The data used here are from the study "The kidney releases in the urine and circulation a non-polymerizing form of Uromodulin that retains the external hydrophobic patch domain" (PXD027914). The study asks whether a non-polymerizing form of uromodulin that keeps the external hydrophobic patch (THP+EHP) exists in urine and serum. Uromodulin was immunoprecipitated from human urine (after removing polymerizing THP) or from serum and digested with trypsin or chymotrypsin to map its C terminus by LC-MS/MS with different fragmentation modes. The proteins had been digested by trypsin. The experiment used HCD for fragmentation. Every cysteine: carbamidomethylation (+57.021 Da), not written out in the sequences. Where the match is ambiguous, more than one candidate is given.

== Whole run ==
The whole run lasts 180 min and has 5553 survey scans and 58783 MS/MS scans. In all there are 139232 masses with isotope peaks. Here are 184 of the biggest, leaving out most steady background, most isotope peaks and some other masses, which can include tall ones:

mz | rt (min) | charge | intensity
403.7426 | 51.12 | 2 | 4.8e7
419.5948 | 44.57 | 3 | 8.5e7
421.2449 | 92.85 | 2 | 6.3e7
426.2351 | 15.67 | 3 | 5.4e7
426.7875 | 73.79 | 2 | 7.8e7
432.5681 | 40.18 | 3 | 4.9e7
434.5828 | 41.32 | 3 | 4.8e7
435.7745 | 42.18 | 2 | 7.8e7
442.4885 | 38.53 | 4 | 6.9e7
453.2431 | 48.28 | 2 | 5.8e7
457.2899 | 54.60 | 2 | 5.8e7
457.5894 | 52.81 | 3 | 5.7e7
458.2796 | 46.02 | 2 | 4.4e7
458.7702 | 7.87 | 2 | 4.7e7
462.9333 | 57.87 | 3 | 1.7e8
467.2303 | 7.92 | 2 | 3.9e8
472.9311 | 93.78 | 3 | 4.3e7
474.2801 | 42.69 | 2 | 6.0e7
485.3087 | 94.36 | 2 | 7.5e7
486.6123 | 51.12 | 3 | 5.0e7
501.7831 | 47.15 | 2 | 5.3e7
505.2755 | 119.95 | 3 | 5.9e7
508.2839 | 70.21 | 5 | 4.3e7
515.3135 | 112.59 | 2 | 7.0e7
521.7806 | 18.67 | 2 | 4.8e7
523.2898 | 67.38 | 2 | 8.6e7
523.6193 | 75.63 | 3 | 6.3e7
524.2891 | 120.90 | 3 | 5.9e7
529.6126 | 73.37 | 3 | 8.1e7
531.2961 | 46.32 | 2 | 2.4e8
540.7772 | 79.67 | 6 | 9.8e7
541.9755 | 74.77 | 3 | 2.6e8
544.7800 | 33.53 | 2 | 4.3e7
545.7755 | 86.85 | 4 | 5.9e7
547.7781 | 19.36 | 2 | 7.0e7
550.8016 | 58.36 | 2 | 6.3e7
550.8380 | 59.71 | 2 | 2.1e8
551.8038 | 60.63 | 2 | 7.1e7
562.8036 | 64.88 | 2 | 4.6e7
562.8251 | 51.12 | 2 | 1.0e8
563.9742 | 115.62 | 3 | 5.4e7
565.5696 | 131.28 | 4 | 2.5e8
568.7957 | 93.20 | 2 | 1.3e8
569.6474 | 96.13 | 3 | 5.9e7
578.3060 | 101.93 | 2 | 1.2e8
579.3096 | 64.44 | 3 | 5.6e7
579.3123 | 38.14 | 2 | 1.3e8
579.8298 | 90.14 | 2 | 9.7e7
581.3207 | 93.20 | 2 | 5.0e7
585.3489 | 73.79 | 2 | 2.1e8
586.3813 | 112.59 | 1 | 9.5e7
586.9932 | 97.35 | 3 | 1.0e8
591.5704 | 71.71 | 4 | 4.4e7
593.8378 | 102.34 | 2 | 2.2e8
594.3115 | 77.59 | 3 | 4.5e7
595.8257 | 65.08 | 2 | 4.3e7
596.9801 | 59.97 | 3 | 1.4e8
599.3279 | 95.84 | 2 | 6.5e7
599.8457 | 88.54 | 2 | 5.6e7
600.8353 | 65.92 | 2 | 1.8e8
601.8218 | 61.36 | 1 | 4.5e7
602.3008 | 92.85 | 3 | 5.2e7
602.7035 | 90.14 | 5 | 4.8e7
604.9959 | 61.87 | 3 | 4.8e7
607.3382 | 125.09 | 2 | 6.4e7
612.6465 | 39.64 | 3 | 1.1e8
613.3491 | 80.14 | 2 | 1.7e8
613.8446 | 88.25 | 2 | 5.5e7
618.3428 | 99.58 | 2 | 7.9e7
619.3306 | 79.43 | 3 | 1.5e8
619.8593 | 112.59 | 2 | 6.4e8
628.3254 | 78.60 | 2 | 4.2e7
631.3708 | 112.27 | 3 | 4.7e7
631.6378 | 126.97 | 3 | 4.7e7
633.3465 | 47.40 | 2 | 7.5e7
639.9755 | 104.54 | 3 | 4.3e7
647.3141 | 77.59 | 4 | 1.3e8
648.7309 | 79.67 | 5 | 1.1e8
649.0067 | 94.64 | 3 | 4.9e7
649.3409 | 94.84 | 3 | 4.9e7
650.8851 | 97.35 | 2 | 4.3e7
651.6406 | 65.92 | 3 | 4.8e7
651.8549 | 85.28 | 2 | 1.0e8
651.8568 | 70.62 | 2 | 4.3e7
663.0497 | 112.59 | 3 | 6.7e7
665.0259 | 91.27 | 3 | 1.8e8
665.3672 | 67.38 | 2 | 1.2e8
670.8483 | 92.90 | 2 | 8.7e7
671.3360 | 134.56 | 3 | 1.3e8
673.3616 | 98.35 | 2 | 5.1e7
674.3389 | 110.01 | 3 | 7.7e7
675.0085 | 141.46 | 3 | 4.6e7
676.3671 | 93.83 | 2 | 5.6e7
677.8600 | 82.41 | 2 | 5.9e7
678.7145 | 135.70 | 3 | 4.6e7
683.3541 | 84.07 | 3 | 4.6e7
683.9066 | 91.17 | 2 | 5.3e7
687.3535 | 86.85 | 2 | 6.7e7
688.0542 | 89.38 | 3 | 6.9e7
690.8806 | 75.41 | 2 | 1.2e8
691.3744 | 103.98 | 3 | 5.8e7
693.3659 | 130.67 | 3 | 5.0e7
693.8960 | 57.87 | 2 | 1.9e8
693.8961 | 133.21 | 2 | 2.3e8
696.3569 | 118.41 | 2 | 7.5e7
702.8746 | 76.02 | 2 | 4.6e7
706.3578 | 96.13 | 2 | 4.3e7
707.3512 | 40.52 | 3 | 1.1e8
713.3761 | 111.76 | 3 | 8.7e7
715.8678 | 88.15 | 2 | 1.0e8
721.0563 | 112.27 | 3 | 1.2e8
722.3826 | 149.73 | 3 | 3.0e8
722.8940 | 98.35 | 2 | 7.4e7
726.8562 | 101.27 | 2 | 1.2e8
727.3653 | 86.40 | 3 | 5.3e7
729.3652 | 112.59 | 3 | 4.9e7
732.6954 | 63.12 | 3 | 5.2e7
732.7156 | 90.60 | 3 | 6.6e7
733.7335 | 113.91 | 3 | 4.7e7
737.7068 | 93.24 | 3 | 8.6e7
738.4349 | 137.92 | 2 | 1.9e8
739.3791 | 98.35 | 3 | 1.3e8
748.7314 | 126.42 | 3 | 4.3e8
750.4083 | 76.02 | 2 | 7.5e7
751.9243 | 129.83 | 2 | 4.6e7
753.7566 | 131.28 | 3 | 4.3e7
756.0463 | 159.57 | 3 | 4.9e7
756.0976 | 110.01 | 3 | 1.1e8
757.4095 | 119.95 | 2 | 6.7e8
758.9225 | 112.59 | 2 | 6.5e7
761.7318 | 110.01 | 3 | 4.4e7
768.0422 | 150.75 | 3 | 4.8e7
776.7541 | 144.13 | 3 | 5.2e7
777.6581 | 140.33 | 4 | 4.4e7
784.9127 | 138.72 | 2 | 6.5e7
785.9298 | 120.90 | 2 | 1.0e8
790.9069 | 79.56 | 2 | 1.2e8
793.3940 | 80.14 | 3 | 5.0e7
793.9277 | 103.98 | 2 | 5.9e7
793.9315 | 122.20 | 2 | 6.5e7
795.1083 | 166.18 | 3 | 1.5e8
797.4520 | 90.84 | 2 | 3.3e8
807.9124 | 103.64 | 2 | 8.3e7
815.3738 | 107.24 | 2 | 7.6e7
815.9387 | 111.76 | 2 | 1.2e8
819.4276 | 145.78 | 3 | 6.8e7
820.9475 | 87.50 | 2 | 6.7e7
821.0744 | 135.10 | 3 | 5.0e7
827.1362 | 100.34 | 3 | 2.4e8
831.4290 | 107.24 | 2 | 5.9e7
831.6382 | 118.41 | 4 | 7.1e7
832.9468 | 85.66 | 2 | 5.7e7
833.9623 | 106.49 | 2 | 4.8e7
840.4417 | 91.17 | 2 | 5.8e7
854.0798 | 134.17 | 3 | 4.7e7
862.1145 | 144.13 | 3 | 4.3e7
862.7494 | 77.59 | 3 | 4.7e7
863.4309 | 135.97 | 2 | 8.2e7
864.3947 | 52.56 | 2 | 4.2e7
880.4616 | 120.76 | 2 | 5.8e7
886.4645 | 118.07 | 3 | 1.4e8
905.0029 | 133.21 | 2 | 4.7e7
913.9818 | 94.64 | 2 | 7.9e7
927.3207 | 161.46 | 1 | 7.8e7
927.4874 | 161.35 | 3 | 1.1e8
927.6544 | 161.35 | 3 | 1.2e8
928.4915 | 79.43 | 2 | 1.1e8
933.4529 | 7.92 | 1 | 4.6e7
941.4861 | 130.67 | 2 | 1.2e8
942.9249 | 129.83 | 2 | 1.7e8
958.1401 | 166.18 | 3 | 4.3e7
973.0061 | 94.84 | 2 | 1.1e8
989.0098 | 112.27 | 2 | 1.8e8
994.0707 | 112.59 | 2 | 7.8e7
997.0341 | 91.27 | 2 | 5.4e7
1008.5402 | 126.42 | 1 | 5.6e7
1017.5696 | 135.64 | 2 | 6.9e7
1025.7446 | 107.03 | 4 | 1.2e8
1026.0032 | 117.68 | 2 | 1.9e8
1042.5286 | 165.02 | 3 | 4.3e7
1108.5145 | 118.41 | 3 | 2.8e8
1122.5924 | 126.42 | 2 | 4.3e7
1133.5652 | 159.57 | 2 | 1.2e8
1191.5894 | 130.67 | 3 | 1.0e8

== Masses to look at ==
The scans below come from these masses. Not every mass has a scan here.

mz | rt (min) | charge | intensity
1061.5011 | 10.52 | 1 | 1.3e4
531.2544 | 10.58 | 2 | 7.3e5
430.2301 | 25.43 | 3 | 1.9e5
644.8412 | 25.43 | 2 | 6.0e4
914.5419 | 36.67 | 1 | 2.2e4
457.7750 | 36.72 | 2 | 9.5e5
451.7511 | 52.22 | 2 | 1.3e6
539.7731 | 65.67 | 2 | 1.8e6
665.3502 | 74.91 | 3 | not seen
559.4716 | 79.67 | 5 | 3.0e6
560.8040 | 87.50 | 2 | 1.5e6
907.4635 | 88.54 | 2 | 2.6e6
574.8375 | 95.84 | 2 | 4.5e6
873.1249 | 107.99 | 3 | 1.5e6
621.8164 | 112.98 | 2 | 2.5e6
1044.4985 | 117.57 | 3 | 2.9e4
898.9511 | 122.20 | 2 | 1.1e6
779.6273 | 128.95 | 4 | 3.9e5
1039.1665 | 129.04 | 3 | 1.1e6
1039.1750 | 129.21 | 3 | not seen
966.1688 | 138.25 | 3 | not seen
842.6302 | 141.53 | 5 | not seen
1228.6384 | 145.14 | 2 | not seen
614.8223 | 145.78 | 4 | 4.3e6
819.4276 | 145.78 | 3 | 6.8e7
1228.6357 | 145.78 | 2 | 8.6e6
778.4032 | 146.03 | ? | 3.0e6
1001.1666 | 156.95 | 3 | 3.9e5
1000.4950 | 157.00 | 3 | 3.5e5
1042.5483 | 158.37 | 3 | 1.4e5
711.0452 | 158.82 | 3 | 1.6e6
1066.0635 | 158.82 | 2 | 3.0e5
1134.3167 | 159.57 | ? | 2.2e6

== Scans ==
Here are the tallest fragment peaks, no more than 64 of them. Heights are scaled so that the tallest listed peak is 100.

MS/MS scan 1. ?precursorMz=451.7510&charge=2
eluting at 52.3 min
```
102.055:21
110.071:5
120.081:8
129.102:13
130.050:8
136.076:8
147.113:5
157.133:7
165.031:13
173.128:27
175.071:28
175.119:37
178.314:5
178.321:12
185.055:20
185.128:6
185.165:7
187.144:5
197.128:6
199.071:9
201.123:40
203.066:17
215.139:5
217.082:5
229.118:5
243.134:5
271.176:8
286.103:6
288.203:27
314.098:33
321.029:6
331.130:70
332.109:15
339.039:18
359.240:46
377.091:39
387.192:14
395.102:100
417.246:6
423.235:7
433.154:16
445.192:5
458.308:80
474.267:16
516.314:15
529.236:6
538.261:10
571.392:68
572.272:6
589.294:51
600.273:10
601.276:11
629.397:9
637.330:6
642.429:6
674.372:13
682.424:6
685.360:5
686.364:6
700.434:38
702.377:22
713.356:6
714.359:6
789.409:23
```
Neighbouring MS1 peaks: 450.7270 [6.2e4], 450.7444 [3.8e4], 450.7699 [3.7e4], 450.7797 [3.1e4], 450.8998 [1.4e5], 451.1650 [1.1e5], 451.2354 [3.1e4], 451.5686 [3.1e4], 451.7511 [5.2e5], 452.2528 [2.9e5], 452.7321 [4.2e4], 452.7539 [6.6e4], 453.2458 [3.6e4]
Top candidate: DSELVALR - secure, 98%
Labelled peaks: 102.055 Imm-E, 175.071 a2, 175.119 y1, 185.055 b2-H2O, 203.066 b2, 271.176 y2-NH3, 288.203 y2, 314.098 b3-H2O, 332.109 b3, 359.240 y3, 445.192 b4, 458.308 y4, 571.392 y5, 682.424 y6-H2O, 700.434 y6
Likely also present: ERGDAALVDFTR [z=3] - 423.235 y3, 529.236 b5, 538.261 y4, 600.273 b6, 637.330 y5, 713.356 b7

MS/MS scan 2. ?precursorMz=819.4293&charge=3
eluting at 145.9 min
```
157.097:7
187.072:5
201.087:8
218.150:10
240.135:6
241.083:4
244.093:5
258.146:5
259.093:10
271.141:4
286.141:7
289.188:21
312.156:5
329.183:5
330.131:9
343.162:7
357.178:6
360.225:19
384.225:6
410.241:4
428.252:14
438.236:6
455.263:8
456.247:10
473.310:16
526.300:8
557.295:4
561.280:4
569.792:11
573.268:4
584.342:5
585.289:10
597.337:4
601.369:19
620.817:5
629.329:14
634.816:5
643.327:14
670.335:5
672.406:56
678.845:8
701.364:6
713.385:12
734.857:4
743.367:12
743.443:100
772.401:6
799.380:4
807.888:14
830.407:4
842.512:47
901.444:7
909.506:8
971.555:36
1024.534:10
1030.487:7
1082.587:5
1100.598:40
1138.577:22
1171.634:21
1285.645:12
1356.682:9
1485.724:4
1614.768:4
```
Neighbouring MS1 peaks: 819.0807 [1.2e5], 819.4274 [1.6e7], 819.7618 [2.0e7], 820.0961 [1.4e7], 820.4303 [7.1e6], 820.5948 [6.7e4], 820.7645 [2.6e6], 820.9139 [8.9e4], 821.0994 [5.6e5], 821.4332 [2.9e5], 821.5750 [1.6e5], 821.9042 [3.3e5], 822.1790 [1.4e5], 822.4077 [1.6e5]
Top candidate: VGEGIEKPVDNFAEEVAAQLAAAK - secure, 99%
Labelled peaks: 157.097 b2, 187.072 internal GE, 201.087 internal AE, 218.150 y2, 241.083 internal EE-H2O, 244.093 internal GEG, 258.146 a3, 259.093 internal EE, 271.141 internal AAQ, 286.141 b3, 289.188 y3, 312.156 internal PVD, 330.131 internal AEE, 343.162 b4, 357.178 internal GEGI, 360.225 y4, 384.225 internal AAQL, 428.252 a5, 438.236 b5-H2O, 456.247 b5, 473.310 y5, 557.295 a6, 561.280 b11-NH3²⁺, 569.792 b11²⁺, 573.268 internal PVDNF, 584.342 y6-NH3, 585.289 b6, 601.369 y6, 634.816 b12-NH3²⁺, 643.327 b12²⁺, 670.335 b13-NH3²⁺, 672.406 y7, 678.845 b13²⁺, 713.385 b7, 734.857 b14-NH3²⁺, 743.367 b14²⁺, 743.443 y8, 799.380 b15-NH3²⁺, 807.888 b15²⁺, 842.512 y9, 909.506 b9, 971.555 y10, 1024.534 b10, 1082.587 y11-H2O, 1100.598 y11, 1138.577 b11, 1171.634 y12, 1285.645 b12, 1356.682 b13, 1485.724 b14, 1614.768 b15

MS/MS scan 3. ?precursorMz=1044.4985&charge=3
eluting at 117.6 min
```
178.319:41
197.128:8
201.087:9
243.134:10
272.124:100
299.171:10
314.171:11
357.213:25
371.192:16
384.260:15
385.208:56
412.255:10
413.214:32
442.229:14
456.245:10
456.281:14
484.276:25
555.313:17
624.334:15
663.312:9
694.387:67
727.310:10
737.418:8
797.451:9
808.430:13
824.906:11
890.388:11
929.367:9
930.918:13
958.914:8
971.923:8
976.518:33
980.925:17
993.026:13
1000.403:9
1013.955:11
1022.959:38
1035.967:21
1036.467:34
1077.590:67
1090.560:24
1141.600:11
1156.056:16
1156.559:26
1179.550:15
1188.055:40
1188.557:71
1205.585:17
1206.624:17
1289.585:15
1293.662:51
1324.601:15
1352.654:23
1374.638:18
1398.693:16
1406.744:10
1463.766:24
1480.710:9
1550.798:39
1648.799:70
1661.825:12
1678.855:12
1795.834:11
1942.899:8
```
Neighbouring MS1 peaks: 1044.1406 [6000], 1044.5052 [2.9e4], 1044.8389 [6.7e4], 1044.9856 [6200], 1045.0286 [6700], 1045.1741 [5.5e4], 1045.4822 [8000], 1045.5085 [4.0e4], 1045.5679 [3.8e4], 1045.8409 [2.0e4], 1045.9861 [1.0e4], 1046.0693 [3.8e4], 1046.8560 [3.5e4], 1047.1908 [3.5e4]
Top candidate: AAEIVASDPATYFM(ox)PAQFDNPANPAIHEK - secure, 98%
Labelled peaks: 201.087 internal AE, 243.134 internal EI, 272.124 b3, 299.171 y5²⁺, 314.171 internal AEI, 357.213 a4, 385.208 b4, 413.214 y3, 456.281 a5, 484.276 b5, 555.313 b6, 624.334 b7-H2O, 694.387 y6, 727.310 internal PATYFM(ox), 808.430 y7, 824.906 y15²⁺, 976.518 y9, 1090.560 y10, 1156.056 y21-CH4SO²⁺, 1156.559 y21-CH4SO²⁺ isotope, 1179.550 y21-NH3²⁺, 1188.055 y21²⁺, 1188.557 y11-NH3, 1205.585 y11, 1324.601 y24²⁺, 1352.654 y12, 1480.710 y13, 1648.799 y15, 1795.834 y16, 1942.899 y17

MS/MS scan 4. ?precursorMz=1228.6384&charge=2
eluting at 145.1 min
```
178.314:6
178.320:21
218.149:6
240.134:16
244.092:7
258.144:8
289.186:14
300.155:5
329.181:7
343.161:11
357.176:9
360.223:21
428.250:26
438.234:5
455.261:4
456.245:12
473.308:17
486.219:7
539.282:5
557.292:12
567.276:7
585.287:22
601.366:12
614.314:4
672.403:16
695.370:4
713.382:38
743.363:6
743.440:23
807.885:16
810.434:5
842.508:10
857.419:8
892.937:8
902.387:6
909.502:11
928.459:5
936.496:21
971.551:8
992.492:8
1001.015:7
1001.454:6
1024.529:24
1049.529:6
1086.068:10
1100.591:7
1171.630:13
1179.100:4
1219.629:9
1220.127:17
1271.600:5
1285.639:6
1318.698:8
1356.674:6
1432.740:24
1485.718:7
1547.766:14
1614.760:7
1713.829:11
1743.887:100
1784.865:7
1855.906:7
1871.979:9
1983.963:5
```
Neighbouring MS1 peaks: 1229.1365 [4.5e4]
The same neutral mass as scan 2, at another charge. Shared peaks include scan 2's y5, y6, y7, y8, y9, y10, y11 and y12.
Top candidate: VGEGIEKPVDNFAEEVAAQLAAAK - secure, 99%
Labelled peaks: 218.149 y2, 244.092 internal GEG, 258.144 a3, 289.186 y3, 300.155 internal EGI, 343.161 b4, 357.176 internal GEGI, 360.223 y4, 428.250 a5, 438.234 b5-H2O, 456.245 b5, 473.308 y5, 557.292 a6, 567.276 b6-H2O, 585.287 b6, 601.366 y6, 672.403 y7, 695.370 b7-H2O, 713.382 b7, 743.363 b14²⁺, 743.440 y8, 807.885 b15²⁺, 810.434 b8, 842.508 y9, 857.419 b16²⁺, 892.937 b17²⁺, 909.502 b9, 928.459 b18²⁺, 936.496 y18²⁺, 971.551 y10, 992.492 b19²⁺, 1001.015 y19²⁺, 1024.529 b10, 1086.068 y21²⁺, 1100.591 y11, 1171.630 y12, 1179.100 y23²⁺, 1219.629 parent-H2O²⁺, 1220.127 parent-NH3²⁺, 1285.639 b12, 1318.698 y13, 1356.674 b13, 1432.740 y14, 1485.718 b14, 1547.766 y15, 1614.760 b15, 1713.829 b16, 1743.887 y17, 1784.865 b17, 1855.906 b18, 1871.979 y18, 1983.963 b19

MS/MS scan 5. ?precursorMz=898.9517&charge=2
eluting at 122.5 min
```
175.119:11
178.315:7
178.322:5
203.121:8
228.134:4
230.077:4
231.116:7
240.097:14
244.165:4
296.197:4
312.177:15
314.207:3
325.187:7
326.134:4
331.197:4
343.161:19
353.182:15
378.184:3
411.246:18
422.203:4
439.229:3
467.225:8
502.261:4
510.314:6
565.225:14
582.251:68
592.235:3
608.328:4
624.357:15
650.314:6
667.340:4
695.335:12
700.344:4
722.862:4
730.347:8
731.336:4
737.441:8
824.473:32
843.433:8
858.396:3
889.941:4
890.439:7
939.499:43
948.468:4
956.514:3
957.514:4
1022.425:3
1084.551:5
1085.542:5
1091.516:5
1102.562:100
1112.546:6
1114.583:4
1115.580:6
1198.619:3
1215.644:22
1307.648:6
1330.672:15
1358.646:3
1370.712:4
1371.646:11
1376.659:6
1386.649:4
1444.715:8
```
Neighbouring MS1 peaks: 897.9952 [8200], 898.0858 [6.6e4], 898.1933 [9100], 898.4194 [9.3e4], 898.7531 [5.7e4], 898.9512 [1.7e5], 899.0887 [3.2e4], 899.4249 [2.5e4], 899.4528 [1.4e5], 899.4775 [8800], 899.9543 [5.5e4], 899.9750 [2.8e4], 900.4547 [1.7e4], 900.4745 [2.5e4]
Top candidate: (pyro)-QQLNDIYDSLNVVHR - uncertain, 50%; alternatively (pyro)-QQLNDLYDSLNVVHR - uncertain, 50%
Mass alone cannot separate the I and L versions.
Labelled peaks for the first candidate: 175.119 y1, 228.134 internal LN, 230.077 internal ND, 240.097 b2, 312.177 y2, 325.187 a3, 343.161 internal LND, 353.182 b3, 411.246 y3, 439.229 a4, 467.225 b4, 510.314 y4, 565.225 b5-NH3, 582.251 b5, 608.328 y10²⁺, 624.357 y5, 667.340 a6, 695.335 b6, 722.862 y12²⁺, 737.441 y6, 824.473 y7, 843.433 y14²⁺, 858.396 b7, 889.941 parent-H2O²⁺, 890.439 parent-NH3²⁺, 939.499 y8, 1084.551 y9-H2O, 1085.542 y9-NH3, 1102.562 y9, 1198.619 y10-NH3, 1215.644 y10, 1330.672 y11, 1386.649 b12, 1444.715 y12

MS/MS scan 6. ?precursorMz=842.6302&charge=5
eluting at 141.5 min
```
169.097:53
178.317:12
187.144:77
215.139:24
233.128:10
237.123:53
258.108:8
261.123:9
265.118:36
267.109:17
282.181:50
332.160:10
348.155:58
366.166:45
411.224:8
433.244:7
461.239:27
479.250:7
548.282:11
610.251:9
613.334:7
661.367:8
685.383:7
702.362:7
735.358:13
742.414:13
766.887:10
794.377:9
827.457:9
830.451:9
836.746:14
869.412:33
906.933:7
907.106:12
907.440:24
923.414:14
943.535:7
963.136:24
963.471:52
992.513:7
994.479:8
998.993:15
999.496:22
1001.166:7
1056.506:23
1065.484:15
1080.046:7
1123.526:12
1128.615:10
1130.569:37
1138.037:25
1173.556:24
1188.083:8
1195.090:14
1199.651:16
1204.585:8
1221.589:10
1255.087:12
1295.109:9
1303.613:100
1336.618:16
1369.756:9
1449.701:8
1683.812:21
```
Top candidate: TIAGEIGSSTMPHKVNPIDFENSEGNLGIANALFQHLASK selected as M+1 - probable, 85%; alternatively something else - outside chance, 15%
Labelled peaks: 187.144 a2, 215.139 b2, 685.383 y13²⁺, 827.457 y16²⁺, 830.451 y7, 943.535 y8, 992.513 y19²⁺, 1128.615 y10, 1130.569 y21²⁺, 1188.083 y22²⁺, 1199.651 y11, 1204.585 b23-H2O²⁺, 1369.756 y13

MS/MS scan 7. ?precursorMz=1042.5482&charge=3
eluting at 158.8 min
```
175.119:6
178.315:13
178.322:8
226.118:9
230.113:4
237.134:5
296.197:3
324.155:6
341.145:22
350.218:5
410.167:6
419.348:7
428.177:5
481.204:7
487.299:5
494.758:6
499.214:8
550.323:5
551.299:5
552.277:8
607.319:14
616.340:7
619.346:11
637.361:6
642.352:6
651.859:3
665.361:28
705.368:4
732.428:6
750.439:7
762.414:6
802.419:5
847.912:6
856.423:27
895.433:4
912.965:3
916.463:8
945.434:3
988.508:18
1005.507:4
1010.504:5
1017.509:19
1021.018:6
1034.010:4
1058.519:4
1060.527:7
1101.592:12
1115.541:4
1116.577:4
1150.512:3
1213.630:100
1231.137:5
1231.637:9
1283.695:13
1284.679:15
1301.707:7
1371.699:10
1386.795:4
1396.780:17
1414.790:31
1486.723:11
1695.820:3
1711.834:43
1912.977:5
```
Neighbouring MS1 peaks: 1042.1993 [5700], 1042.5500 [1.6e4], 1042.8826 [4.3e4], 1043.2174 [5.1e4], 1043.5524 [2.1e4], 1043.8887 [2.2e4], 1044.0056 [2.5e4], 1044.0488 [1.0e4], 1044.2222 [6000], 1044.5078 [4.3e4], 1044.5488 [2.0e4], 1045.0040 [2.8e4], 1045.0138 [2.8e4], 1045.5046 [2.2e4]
Top candidate: VHISDLPPELLSLPQDSAPVTNWEQALR - secure, 99%
Labelled peaks: 175.119 y1, 226.118 internal PQ, 237.134 b2, 324.155 internal PPE, 341.145 internal PQD, 350.218 b3, 428.177 internal PQDS, 487.299 y4, 494.758 b9²⁺, 499.214 internal PQDSA, 550.323 internal PPELL, 551.299 b10²⁺, 552.277 b5, 607.319 y10²⁺, 616.340 y5, 642.352 b12-H2O²⁺, 665.361 b6, 762.414 b7, 802.419 y6, 847.912 y15-NH3²⁺, 856.423 y15²⁺, 912.965 y16²⁺, 916.463 y7, 988.508 b9, 1017.509 y8, 1101.592 b10, 1116.577 y9, 1213.630 y10, 1231.137 y22²⁺, 1231.637 y22²⁺ isotope, 1283.695 b12-H2O, 1301.707 b12, 1371.699 y12, 1386.795 a13, 1396.780 b13-H2O, 1414.790 b13, 1486.723 y13, 1711.834 y15

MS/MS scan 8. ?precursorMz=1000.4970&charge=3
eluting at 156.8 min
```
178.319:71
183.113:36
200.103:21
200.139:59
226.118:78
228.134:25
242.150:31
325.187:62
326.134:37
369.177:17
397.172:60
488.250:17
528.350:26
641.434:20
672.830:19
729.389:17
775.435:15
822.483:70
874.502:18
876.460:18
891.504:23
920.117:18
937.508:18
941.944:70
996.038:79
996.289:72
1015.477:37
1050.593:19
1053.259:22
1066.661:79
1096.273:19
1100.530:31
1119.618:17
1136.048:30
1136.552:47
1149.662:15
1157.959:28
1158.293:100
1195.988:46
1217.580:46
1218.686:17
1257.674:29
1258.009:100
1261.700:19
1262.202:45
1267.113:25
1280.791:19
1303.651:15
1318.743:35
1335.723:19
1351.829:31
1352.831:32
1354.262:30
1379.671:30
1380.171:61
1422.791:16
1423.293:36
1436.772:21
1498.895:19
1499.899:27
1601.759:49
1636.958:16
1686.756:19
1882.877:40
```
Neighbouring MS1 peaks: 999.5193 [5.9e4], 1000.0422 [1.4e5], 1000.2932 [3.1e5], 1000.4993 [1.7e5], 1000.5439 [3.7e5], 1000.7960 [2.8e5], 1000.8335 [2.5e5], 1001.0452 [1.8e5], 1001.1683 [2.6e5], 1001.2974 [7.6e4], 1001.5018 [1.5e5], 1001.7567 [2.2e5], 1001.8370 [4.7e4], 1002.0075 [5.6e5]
Top candidate: IQPQVYAGLFPVSSDDFEDFREALQK - probable, 90%
Labelled peaks: 242.150 b2, 729.389 b6, 891.504 y7, 920.117 y24³⁺, 941.944 y16²⁺, 1015.477 y17²⁺, 1100.530 y19²⁺, 1136.048 y20²⁺, 1136.552 y20²⁺ isotope, 1217.580 y21²⁺, 1267.113 y22²⁺, 1379.671 y24²⁺, 1380.171 y24²⁺ isotope, 1686.756 y14, 1882.877 y16

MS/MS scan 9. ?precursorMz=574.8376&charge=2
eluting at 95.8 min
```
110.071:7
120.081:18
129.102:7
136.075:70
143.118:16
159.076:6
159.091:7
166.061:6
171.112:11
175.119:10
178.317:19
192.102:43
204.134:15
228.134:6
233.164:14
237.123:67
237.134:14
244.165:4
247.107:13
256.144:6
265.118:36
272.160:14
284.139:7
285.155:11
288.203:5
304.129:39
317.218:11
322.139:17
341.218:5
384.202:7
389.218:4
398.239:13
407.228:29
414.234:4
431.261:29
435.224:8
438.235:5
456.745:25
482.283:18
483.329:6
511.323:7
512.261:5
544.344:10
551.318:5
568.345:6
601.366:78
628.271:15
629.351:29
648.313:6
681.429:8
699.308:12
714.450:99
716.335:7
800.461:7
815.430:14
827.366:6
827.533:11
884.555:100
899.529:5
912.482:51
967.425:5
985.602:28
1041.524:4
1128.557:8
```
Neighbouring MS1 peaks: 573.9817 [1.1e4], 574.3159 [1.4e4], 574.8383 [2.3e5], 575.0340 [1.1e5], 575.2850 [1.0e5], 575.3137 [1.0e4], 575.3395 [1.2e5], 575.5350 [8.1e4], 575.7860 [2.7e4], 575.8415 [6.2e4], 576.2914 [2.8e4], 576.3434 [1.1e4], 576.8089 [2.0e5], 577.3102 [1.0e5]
Top candidate: YTGILGINIGK - secure, 99%
Labelled peaks: 129.102 y1-H2O, 136.075 Imm-Y, 143.118 internal GI-CO, 159.076 internal TG, 171.112 internal GI, 204.134 y2, 228.134 internal IN, 237.123 a2, 247.107 b2-H2O, 265.118 b2, 272.160 internal TGI, 285.155 internal GIN, 304.129 b3-H2O, 317.218 y3, 322.139 b3, 341.218 internal INI, 398.239 internal LGIN, 407.228 a4, 414.234 y4-NH3, 431.261 y4, 435.224 b4, 544.344 y5, 601.366 y6, 714.450 y7, 815.430 b8-NH3, 827.533 y8, 884.555 y9, 985.602 y10
Likely also present: VHFEDAQTGIASEPWFGHLR [z=4] - 175.119 y1, 237.134 b2, 288.203 y2, 384.202 b3, 482.283 y4, 628.271 b5, 629.351 y5, 699.308 b6, 827.366 b7, 912.482 y7, 1041.524 y8, 1128.557 y9

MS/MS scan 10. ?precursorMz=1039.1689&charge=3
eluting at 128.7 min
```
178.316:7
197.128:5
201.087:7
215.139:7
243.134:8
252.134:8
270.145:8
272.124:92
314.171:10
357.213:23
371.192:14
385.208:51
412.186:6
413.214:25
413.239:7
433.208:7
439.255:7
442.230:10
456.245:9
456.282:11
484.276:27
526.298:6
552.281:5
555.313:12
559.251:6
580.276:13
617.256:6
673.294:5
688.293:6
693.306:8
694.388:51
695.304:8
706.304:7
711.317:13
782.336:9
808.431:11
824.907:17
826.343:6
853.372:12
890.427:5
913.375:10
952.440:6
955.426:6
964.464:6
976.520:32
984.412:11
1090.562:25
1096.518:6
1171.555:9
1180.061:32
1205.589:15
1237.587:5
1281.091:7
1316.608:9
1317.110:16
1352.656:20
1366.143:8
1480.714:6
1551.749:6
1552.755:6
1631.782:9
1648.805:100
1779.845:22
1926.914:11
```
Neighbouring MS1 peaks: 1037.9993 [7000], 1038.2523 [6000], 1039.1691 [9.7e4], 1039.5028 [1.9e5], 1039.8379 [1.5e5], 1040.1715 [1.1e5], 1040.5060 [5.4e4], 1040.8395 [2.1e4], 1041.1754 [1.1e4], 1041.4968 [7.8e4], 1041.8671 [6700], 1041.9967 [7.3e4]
Against scan 3, this peptide measures about 15.99 Da lighter. The peaks in common include that scan's y7, y9, y10, y11, y12, y13, y15 and y15²⁺. Moved by the same mass, divided by the ion's charge: scan 3's y16 to 1779.845, y17 to 1926.914, y21²⁺ to 1180.061, y24²⁺ to 1316.608.
Top candidate: AAEIVASDPATYFMPAQFDNPANPAIHEK - secure, 99%
Labelled peaks: 201.087 internal AE, 215.139 internal EI-CO, 243.134 internal EI, 252.134 internal PAT-H2O, 270.145 internal PAT, 272.124 b3, 314.171 internal AEI, 357.213 a4, 385.208 b4, 412.186 internal TYF, 413.214 y3, 413.239 internal AEIV, 433.208 internal PATY, 456.282 a5, 484.276 b5, 526.298 y4, 555.313 b6, 559.251 internal PAQFD, 580.276 internal PATYF, 673.294 internal PAQFDN, 694.388 y6, 711.317 internal PATYFM, 808.431 y7, 824.907 y15²⁺, 890.427 y16²⁺, 976.520 y9, 1090.562 y10, 1171.555 b12-H2O, 1180.061 y21²⁺, 1205.589 y11, 1281.091 y23²⁺, 1316.608 y24²⁺, 1317.110 y24²⁺ isotope, 1352.656 y12, 1366.143 y25²⁺, 1480.714 y13, 1551.749 y14, 1552.755 y14 isotope, 1631.782 y15-NH3, 1648.805 y15, 1779.845 y16, 1926.914 y17

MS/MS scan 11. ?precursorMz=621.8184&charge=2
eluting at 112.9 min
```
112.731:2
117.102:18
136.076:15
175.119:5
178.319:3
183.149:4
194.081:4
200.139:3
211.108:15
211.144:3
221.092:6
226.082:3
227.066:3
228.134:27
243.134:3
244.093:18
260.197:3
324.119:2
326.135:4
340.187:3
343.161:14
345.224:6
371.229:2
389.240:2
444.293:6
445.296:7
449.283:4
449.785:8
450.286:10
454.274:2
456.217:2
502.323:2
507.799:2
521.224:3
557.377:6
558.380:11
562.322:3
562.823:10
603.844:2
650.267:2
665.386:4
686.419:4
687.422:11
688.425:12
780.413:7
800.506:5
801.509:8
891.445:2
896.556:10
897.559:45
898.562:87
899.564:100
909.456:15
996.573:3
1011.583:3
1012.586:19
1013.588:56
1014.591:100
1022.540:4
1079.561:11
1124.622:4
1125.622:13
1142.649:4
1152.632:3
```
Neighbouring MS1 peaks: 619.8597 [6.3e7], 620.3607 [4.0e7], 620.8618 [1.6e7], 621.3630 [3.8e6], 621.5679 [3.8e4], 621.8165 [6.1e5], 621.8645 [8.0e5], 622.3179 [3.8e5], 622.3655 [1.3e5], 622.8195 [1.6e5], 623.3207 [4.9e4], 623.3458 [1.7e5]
Top candidate: YGIEDYLEIK - probable, 85%; alternatively something else - outside chance, 15%
Labelled peaks: 136.076 Imm-Y, 221.092 b2, 260.197 y2, 371.229 y3-H2O, 389.240 y3, 502.323 y4, 665.386 y5, 780.413 y6, 891.445 y7-H2O, 909.456 y7, 1022.540 y8, 1079.561 y9

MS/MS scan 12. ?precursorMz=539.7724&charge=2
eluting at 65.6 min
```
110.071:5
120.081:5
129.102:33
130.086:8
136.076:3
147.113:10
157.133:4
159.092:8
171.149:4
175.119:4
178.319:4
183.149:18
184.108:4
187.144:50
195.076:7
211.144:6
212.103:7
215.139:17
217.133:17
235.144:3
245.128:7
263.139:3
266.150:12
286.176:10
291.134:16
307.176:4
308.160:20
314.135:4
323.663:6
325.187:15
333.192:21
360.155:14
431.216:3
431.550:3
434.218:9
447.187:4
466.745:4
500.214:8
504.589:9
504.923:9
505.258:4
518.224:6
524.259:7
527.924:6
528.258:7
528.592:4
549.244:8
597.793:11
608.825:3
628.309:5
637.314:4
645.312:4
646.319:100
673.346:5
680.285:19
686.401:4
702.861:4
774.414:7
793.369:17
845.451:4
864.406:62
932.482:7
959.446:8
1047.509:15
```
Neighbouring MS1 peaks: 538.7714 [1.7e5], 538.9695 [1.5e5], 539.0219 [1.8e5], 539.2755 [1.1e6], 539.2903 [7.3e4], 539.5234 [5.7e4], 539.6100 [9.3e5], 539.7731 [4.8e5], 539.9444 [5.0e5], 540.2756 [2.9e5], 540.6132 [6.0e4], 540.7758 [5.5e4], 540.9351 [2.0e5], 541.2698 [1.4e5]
Top candidate: TIALMDVCR - secure, 99%
Labelled peaks: 175.119 y1, 187.144 a2, 215.139 b2, 286.176 b3, 434.218 y3, 549.244 y4, 680.285 y5, 793.369 y6, 864.406 y7

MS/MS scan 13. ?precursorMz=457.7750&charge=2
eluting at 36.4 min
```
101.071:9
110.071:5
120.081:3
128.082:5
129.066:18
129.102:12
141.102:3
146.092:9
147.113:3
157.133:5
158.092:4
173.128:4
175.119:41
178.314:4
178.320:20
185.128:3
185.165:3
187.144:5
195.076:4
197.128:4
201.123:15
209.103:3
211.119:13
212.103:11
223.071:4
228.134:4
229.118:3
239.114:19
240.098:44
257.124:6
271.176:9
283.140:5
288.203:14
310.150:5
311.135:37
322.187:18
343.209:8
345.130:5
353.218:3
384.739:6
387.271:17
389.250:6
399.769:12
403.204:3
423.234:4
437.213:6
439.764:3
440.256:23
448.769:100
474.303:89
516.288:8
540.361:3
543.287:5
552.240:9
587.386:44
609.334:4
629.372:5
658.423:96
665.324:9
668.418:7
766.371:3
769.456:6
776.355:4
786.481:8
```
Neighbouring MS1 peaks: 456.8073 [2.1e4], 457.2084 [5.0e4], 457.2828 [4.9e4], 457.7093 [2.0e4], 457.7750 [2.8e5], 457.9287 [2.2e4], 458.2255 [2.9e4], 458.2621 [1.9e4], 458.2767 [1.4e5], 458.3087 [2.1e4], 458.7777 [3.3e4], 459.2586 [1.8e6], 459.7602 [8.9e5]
Top candidate: QQALSVLR - secure, 99%
Labelled peaks: 101.071 a1, 157.133 internal AL-CO, 158.092 y1-NH3, 173.128 internal LS-CO, 175.119 y1, 185.128 internal AL, 201.123 internal LS, 239.114 b2-H2O, 240.098 b2-NH3, 257.124 b2, 271.176 y2-NH3, 288.203 y2, 310.150 b3-H2O, 311.135 b3-NH3, 384.739 y7-H2O²⁺, 387.271 y3, 423.234 b4-H2O, 448.769 parent-H2O²⁺, 474.303 y4, 587.386 y5, 609.334 b6-H2O, 658.423 y6, 769.456 y7-NH3, 786.481 y7

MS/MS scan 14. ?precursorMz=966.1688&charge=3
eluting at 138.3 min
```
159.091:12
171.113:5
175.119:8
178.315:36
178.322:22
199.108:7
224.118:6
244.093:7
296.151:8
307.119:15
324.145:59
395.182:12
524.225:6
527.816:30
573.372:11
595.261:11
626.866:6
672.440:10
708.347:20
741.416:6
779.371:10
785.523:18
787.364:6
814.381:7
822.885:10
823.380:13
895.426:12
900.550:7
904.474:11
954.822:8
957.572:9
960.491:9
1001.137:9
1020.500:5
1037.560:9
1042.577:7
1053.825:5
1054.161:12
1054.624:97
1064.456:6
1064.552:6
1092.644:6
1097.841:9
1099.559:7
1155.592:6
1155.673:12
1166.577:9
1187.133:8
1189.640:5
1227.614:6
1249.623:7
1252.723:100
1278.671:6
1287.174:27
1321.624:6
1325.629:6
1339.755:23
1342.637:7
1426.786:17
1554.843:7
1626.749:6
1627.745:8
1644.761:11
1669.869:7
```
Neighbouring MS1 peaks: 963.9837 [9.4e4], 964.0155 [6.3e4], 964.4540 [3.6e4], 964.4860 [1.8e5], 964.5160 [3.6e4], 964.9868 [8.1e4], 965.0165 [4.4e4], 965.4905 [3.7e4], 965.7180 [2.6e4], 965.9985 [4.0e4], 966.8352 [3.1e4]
Top candidate: unassigned

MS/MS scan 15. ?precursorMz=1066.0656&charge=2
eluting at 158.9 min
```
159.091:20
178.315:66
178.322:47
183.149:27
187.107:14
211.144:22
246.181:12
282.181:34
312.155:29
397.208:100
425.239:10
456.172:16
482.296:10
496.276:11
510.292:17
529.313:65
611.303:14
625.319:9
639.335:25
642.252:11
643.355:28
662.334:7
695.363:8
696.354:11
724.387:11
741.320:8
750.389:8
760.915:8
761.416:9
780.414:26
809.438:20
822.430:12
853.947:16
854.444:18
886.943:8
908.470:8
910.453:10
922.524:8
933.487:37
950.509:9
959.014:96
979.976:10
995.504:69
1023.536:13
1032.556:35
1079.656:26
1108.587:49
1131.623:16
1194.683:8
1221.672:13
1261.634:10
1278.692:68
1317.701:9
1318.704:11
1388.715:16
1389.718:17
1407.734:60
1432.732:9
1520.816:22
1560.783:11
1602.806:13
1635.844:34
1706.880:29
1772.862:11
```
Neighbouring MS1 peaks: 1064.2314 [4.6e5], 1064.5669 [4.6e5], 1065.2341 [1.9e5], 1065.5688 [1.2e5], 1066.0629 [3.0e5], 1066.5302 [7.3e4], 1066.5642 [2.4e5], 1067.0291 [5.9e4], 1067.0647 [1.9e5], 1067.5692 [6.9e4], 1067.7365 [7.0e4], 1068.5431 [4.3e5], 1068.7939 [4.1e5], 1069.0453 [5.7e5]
Top candidate: DVPIADIEGLISQHNPWVK - secure, 99%
Labelled peaks: 159.091 Imm-W, 183.149 internal PI-CO, 187.107 a2, 211.144 internal PI, 246.181 y2, 282.181 internal PIA, 312.155 b3, 397.208 internal PIAD, 425.239 b4, 496.276 b5, 510.292 internal PIADI, 529.313 y4, 611.303 b6, 639.335 internal PIADIE, 643.355 y5, 695.363 y12-H2O²⁺, 724.387 b7, 760.915 y13²⁺, 761.416 y13²⁺ isotope, 780.414 y6, 853.947 y15²⁺, 854.444 y15²⁺ isotope, 908.470 y7, 910.453 b9, 950.509 y17-NH3²⁺, 959.014 y17²⁺, 995.504 y8, 1023.536 b10, 1108.587 y9, 1221.672 y10, 1278.692 y11, 1389.718 y12-H2O, 1407.734 y12, 1520.816 y13, 1602.806 b15, 1635.844 y14, 1706.880 y15

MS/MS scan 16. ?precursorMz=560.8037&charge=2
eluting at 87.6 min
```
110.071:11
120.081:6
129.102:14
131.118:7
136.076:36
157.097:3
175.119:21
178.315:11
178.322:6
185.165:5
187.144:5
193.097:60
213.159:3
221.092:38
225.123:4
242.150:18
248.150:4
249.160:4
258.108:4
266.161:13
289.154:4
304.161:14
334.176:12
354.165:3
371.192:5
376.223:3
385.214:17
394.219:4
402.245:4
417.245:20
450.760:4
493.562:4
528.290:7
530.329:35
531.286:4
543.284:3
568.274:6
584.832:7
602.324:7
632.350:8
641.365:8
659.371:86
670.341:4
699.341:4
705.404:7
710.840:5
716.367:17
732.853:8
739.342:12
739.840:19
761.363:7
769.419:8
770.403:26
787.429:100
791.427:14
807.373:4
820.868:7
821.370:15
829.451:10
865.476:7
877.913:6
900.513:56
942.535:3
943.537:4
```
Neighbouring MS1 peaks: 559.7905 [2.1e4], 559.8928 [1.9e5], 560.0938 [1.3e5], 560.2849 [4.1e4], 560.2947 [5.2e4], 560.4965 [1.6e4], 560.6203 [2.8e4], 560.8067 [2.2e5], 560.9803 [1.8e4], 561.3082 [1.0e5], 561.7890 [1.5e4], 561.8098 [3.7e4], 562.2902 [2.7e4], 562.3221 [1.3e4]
Top candidate: GYLQELIER - secure, 99%
Labelled peaks: 136.076 Imm-Y, 175.119 y1, 193.097 a2, 221.092 b2, 242.150 internal LQ, 258.108 internal QE, 304.161 y2, 334.176 b3, 371.192 internal LQE, 385.214 y6-H2O²⁺, 394.219 y6²⁺, 417.245 y3, 450.760 y7²⁺, 530.329 y4, 641.365 y5-H2O, 659.371 y5, 769.419 y6-H2O, 770.403 y6-NH3, 787.429 y6, 900.513 y7
Likely also present: HKPEYTPHVDTGDYIVIINAEQVR [z=5] - 266.161 b2, 402.245 y3, 531.286 y4, 602.324 y5, 716.367 y6, 829.451 y7, 942.535 y8

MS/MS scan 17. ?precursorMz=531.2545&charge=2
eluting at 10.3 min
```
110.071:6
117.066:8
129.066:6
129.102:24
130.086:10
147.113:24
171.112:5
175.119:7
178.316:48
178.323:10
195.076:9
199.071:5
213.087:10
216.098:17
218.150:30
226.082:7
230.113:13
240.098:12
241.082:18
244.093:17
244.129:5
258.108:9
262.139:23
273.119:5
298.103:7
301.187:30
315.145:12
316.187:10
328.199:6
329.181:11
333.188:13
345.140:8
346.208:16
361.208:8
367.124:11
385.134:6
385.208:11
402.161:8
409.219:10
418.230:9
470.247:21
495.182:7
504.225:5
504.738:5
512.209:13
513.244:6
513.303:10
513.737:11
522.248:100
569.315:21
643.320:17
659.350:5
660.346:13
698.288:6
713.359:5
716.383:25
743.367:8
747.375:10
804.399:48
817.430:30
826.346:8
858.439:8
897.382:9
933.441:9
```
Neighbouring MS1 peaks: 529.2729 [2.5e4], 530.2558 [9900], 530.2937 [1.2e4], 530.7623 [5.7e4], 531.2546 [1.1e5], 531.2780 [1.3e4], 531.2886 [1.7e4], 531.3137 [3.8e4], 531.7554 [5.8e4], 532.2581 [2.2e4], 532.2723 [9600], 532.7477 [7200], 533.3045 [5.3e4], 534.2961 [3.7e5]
Top candidate: QEGSQWQAK - secure, 99%
Labelled peaks: 129.102 y1-H2O, 130.086 y1-NH3, 147.113 y1, 216.098 internal SQ, 218.150 y2, 230.113 a2, 240.098 b2-H2O, 241.082 b2-NH3, 258.108 b2, 273.119 internal GSQ, 298.103 b3-NH3, 315.145 internal QW, 328.199 y3-H2O, 329.181 y3-NH3, 346.208 y3, 385.134 b4-NH3, 402.161 b4, 512.209 b5-H2O, 522.248 parent-H2O²⁺, 643.320 y5-NH3, 660.346 y5, 698.288 b6-H2O, 747.375 y6, 804.399 y7, 826.346 b7-H2O, 897.382 b8-H2O, 933.441 y8

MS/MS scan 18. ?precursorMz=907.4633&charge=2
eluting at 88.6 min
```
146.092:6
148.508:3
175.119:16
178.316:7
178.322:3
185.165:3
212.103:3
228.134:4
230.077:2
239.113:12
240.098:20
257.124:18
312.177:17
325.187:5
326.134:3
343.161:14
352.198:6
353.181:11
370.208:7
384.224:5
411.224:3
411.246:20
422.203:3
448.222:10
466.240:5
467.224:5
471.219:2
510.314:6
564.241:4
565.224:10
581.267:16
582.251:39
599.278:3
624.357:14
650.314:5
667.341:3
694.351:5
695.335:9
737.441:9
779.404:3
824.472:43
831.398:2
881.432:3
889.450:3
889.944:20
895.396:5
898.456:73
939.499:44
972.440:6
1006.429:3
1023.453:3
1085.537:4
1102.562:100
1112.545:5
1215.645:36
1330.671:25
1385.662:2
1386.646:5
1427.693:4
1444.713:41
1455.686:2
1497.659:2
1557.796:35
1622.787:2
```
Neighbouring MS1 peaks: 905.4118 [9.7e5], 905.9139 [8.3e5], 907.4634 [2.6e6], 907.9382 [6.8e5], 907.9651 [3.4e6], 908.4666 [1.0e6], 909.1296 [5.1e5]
Top candidate: QQLNDIYDSLNVVHR - uncertain, 50%; alternatively QQLNDLYDSLNVVHR - uncertain, 50%
Mass alone cannot separate the I and L versions.
Labelled peaks for the first candidate: 175.119 y1, 228.134 internal LN, 230.077 internal ND, 239.113 b2-H2O, 240.098 b2-NH3, 257.124 b2, 312.177 y2, 343.161 internal LND, 352.198 b3-H2O, 353.181 b3-NH3, 370.208 b3, 411.246 y3, 466.240 b4-H2O, 467.224 b4-NH3, 471.219 internal QLND, 510.314 y4, 581.267 b5-H2O, 582.251 b5-NH3, 599.278 b5, 624.357 y5, 694.351 b6-H2O, 695.335 b6-NH3, 737.441 y6, 779.404 y13²⁺, 824.472 y7, 898.456 parent-H2O²⁺, 939.499 y8, 972.440 b8-H2O, 1085.537 y9-NH3, 1102.562 y9, 1215.645 y10, 1330.671 y11, 1385.662 b12-H2O, 1386.646 b12-NH3, 1427.693 y12-NH3, 1444.713 y12, 1557.796 y13, 1622.787 b14-NH3

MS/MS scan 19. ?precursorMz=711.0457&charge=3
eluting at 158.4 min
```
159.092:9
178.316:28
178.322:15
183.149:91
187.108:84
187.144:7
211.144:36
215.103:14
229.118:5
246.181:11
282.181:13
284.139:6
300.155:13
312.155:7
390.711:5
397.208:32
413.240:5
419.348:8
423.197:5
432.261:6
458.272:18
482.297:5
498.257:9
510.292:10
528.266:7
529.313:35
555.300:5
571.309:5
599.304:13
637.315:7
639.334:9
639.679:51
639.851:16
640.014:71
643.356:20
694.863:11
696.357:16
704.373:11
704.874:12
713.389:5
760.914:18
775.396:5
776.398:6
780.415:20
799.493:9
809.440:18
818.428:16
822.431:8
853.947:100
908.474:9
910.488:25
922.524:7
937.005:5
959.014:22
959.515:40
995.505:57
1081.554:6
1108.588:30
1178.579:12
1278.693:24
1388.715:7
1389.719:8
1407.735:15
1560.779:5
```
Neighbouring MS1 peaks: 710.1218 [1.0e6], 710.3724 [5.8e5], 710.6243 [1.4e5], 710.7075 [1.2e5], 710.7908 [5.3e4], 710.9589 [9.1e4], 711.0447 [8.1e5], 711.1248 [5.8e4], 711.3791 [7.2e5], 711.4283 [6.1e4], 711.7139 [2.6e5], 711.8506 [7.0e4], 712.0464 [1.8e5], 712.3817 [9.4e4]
Same neutral mass as scan 15, in a different charge state and at about the same time. Recurring here: scan 15's y7, y8, y9, y11, y12, y13²⁺, y15²⁺ and y17²⁺.
Top candidate: DVPIADIEGLISQHNPWVK - secure, 99%
Labelled peaks: 159.092 Imm-W, 183.149 internal PI-CO, 187.108 a2, 211.144 internal PI, 215.103 b2, 229.118 internal DI, 246.181 y2, 282.181 internal PIA, 284.139 internal PW, 300.155 internal IAD, 312.155 b3, 390.711 y6²⁺, 397.208 internal PIAD, 413.240 internal IADI, 432.261 y3, 498.257 y8²⁺, 510.292 internal PIADI, 529.313 y4, 639.334 internal PIADIE, 639.679 y17³⁺, 639.851 y11²⁺, 640.014 y17³⁺ isotope, 643.356 y5, 704.373 y12²⁺, 704.874 y12²⁺ isotope, 760.914 y13²⁺, 780.415 y6, 818.428 y14²⁺, 853.947 y15²⁺, 908.474 y7, 910.488 y16²⁺, 959.014 y17²⁺, 959.515 y17²⁺ isotope, 995.505 y8, 1108.588 y9, 1278.693 y11, 1389.719 y12-H2O, 1407.735 y12

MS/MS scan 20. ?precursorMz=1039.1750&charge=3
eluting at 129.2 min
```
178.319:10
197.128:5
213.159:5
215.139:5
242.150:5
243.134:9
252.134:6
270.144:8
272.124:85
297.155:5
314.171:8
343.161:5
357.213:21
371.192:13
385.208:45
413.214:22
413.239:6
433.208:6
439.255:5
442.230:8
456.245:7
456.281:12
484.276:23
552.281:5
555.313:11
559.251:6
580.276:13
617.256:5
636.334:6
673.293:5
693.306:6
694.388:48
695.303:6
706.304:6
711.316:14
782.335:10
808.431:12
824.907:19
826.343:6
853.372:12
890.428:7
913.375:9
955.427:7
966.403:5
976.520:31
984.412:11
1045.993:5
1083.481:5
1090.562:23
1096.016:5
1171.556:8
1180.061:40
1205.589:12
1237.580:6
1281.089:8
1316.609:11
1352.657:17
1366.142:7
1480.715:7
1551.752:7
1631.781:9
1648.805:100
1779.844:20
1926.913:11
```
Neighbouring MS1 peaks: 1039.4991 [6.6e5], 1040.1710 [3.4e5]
The same precursor as scan 10 and at about the same time. Recurring here: that scan's y15²⁺, y16, y16²⁺, y17, y21²⁺, y23²⁺, y24²⁺ and y25²⁺.
Top candidate: AAEIVASDPATYFMPAQFDNPANPAIHEK - favoured, 80%; alternatively AGEILASDPATYFMPAQFDNPANPAIHEK - outside chance, 5%
More than one sequence is compatible with the scan.
Labelled peaks for the first candidate: 213.159 internal IV, 215.139 internal EI-CO, 243.134 internal EI, 252.134 internal PAT-H2O, 270.144 internal PAT, 272.124 b3, 297.155 internal PAQ, 314.171 internal AEI, 357.213 a4, 385.208 b4, 413.214 y3, 413.239 internal AEIV, 433.208 internal PATY, 456.281 a5, 484.276 b5, 555.313 b6, 559.251 internal PAQFD, 580.276 internal PATYF, 673.293 internal PAQFDN, 694.388 y6, 711.316 internal PATYFM, 808.431 y7, 824.907 y15²⁺, 890.428 y16²⁺, 976.520 y9, 1090.562 y10, 1096.016 y19²⁺, 1171.556 b12-H2O, 1180.061 y21²⁺, 1205.589 y11, 1237.580 y22²⁺, 1281.089 y23²⁺, 1316.609 y24²⁺, 1352.657 y12, 1366.142 y25²⁺, 1480.715 y13, 1551.752 y14, 1631.781 y15-NH3, 1648.805 y15, 1779.844 y16, 1926.913 y17

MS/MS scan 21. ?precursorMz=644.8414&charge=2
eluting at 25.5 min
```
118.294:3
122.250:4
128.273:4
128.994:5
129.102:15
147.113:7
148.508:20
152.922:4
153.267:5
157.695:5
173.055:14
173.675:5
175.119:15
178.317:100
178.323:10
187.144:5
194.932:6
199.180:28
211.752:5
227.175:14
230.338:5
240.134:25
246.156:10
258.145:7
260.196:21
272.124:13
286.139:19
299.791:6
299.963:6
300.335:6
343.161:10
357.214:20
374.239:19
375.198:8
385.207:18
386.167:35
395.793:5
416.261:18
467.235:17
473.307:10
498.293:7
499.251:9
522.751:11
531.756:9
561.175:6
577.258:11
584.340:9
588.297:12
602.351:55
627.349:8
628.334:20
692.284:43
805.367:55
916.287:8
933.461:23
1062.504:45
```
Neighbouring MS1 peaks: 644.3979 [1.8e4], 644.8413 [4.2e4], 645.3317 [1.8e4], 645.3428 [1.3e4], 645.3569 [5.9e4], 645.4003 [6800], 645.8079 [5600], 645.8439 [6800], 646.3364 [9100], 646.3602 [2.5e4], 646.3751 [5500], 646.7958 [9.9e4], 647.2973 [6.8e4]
Top candidate: IIEKLDSDEAR - secure, 99%
Labelled peaks: 175.119 y1, 199.180 a2, 227.175 b2, 246.156 y2, 357.214 internal KLD, 375.198 y3, 467.235 y8²⁺, 522.751 y9-H2O²⁺, 531.756 y9²⁺, 577.258 y5, 588.297 y10²⁺, 692.284 y6, 805.367 y7, 933.461 y8, 1062.504 y9

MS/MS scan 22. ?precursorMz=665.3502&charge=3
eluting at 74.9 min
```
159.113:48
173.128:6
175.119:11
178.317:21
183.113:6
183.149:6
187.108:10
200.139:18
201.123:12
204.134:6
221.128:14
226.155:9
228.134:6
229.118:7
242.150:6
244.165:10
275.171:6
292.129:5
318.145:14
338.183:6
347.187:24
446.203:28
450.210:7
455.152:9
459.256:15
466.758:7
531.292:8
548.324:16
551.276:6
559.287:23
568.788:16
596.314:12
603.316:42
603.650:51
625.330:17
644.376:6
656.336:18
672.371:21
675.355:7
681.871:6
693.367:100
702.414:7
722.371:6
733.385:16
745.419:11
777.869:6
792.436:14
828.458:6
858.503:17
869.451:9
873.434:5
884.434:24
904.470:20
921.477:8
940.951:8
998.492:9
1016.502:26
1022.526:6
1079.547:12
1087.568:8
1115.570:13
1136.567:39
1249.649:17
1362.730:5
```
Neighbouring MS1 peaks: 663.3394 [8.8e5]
Top candidate: SVPGYQLLGGTEVPHGASPK - secure, 99%
Labelled peaks: 159.113 a2, 187.108 b2, 201.123 internal EV-CO, 221.128 y5-H2O²⁺, 226.155 y2-H2O, 228.134 internal LGG, 229.118 internal EV, 242.150 internal QL, 244.165 y2, 292.129 internal YQ, 318.145 internal PGY, 338.183 y7-H2O²⁺, 347.187 y7²⁺, 446.203 internal PGYQ, 450.210 internal PHGAS, 459.256 y5, 559.287 internal PGYQL, 568.788 y12²⁺, 596.314 y6, 603.316 y18³⁺, 603.650 y18³⁺ isotope, 625.330 y13²⁺, 672.371 internal PGYQLL, 675.355 y7-H2O, 681.871 y14²⁺, 693.367 y7, 792.436 y8, 904.470 y18²⁺, 921.477 y9, 1022.526 y10, 1079.547 y11, 1136.567 y12, 1249.649 y13, 1362.730 y14

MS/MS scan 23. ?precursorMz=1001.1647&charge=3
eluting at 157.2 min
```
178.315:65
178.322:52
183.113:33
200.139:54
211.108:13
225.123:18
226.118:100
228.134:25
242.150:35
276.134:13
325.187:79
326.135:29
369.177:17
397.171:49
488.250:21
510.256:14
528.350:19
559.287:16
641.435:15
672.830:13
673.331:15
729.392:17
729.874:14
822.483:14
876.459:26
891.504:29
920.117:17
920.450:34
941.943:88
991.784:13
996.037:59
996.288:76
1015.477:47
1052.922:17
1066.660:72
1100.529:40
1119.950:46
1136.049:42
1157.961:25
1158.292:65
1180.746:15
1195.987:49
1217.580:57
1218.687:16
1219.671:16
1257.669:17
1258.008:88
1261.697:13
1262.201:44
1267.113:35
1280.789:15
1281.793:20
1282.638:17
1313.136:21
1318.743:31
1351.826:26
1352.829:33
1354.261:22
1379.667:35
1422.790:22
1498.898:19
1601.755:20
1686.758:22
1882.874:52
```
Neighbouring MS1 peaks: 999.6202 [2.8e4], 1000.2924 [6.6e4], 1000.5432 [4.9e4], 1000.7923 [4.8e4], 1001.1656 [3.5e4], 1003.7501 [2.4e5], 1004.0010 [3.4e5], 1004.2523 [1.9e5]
Top candidate: IQPQVYAGLFPVSSDDFEDFREALQK selected as M+2 - probable, 90%
Labelled peaks: 225.123 b2-NH3, 242.150 b2, 325.187 internal PQV, 488.250 internal PQVY, 559.287 y9-H2O²⁺, 729.392 b6, 891.504 y7, 920.117 y24³⁺, 920.450 y24³⁺ isotope, 941.943 y16²⁺, 1015.477 y17²⁺, 1100.529 y19²⁺, 1136.049 y20²⁺, 1217.580 y21²⁺, 1267.113 y22²⁺, 1282.638 y10, 1379.667 y24²⁺, 1686.758 y14, 1882.874 y16

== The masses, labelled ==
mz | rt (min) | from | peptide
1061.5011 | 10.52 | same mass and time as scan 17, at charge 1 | QEGSQWQAK
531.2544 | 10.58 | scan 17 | QEGSQWQAK
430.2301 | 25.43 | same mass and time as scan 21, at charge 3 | IIEKLDSDEAR
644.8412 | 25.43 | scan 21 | IIEKLDSDEAR
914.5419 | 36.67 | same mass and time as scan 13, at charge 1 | QQALSVLR
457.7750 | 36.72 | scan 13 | QQALSVLR
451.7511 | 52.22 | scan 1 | DSELVALR
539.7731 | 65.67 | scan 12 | TIALMDVCR
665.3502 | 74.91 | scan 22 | SVPGYQLLGGTEVPHGASPK
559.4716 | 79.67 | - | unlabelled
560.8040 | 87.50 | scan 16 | GYLQELIER
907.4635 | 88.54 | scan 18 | QQLNDIYDSLNVVHR (I or L uncertain)
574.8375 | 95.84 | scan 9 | YTGILGINIGK
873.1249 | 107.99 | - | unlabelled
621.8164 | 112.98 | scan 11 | YGIEDYLEIK
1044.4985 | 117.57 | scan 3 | AAEIVASDPATYFM(ox)PAQFDNPANPAIHEK
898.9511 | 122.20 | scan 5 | (pyro)-QQLNDIYDSLNVVHR (I or L uncertain)
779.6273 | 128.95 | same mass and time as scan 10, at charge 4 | AAEIVASDPATYFMPAQFDNPANPAIHEK
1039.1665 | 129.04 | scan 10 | AAEIVASDPATYFMPAQFDNPANPAIHEK
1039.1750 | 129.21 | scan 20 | AAEIVASDPATYFMPAQFDNPANPAIHEK (uncertain)
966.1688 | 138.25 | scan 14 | unlabelled
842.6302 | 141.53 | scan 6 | TIAGEIGSSTMPHKVNPIDFENSEGNLGIANALFQHLASK selected as M+1
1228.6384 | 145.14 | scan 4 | VGEGIEKPVDNFAEEVAAQLAAAK
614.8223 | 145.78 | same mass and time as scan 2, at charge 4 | VGEGIEKPVDNFAEEVAAQLAAAK
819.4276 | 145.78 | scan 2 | VGEGIEKPVDNFAEEVAAQLAAAK
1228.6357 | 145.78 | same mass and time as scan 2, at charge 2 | VGEGIEKPVDNFAEEVAAQLAAAK
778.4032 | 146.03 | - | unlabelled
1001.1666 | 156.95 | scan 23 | IQPQVYAGLFPVSSDDFEDFREALQK selected as M+2
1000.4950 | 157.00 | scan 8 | IQPQVYAGLFPVSSDDFEDFREALQK
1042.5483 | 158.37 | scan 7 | VHISDLPPELLSLPQDSAPVTNWEQALR
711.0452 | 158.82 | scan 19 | DVPIADIEGLISQHNPWVK
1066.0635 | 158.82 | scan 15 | DVPIADIEGLISQHNPWVK
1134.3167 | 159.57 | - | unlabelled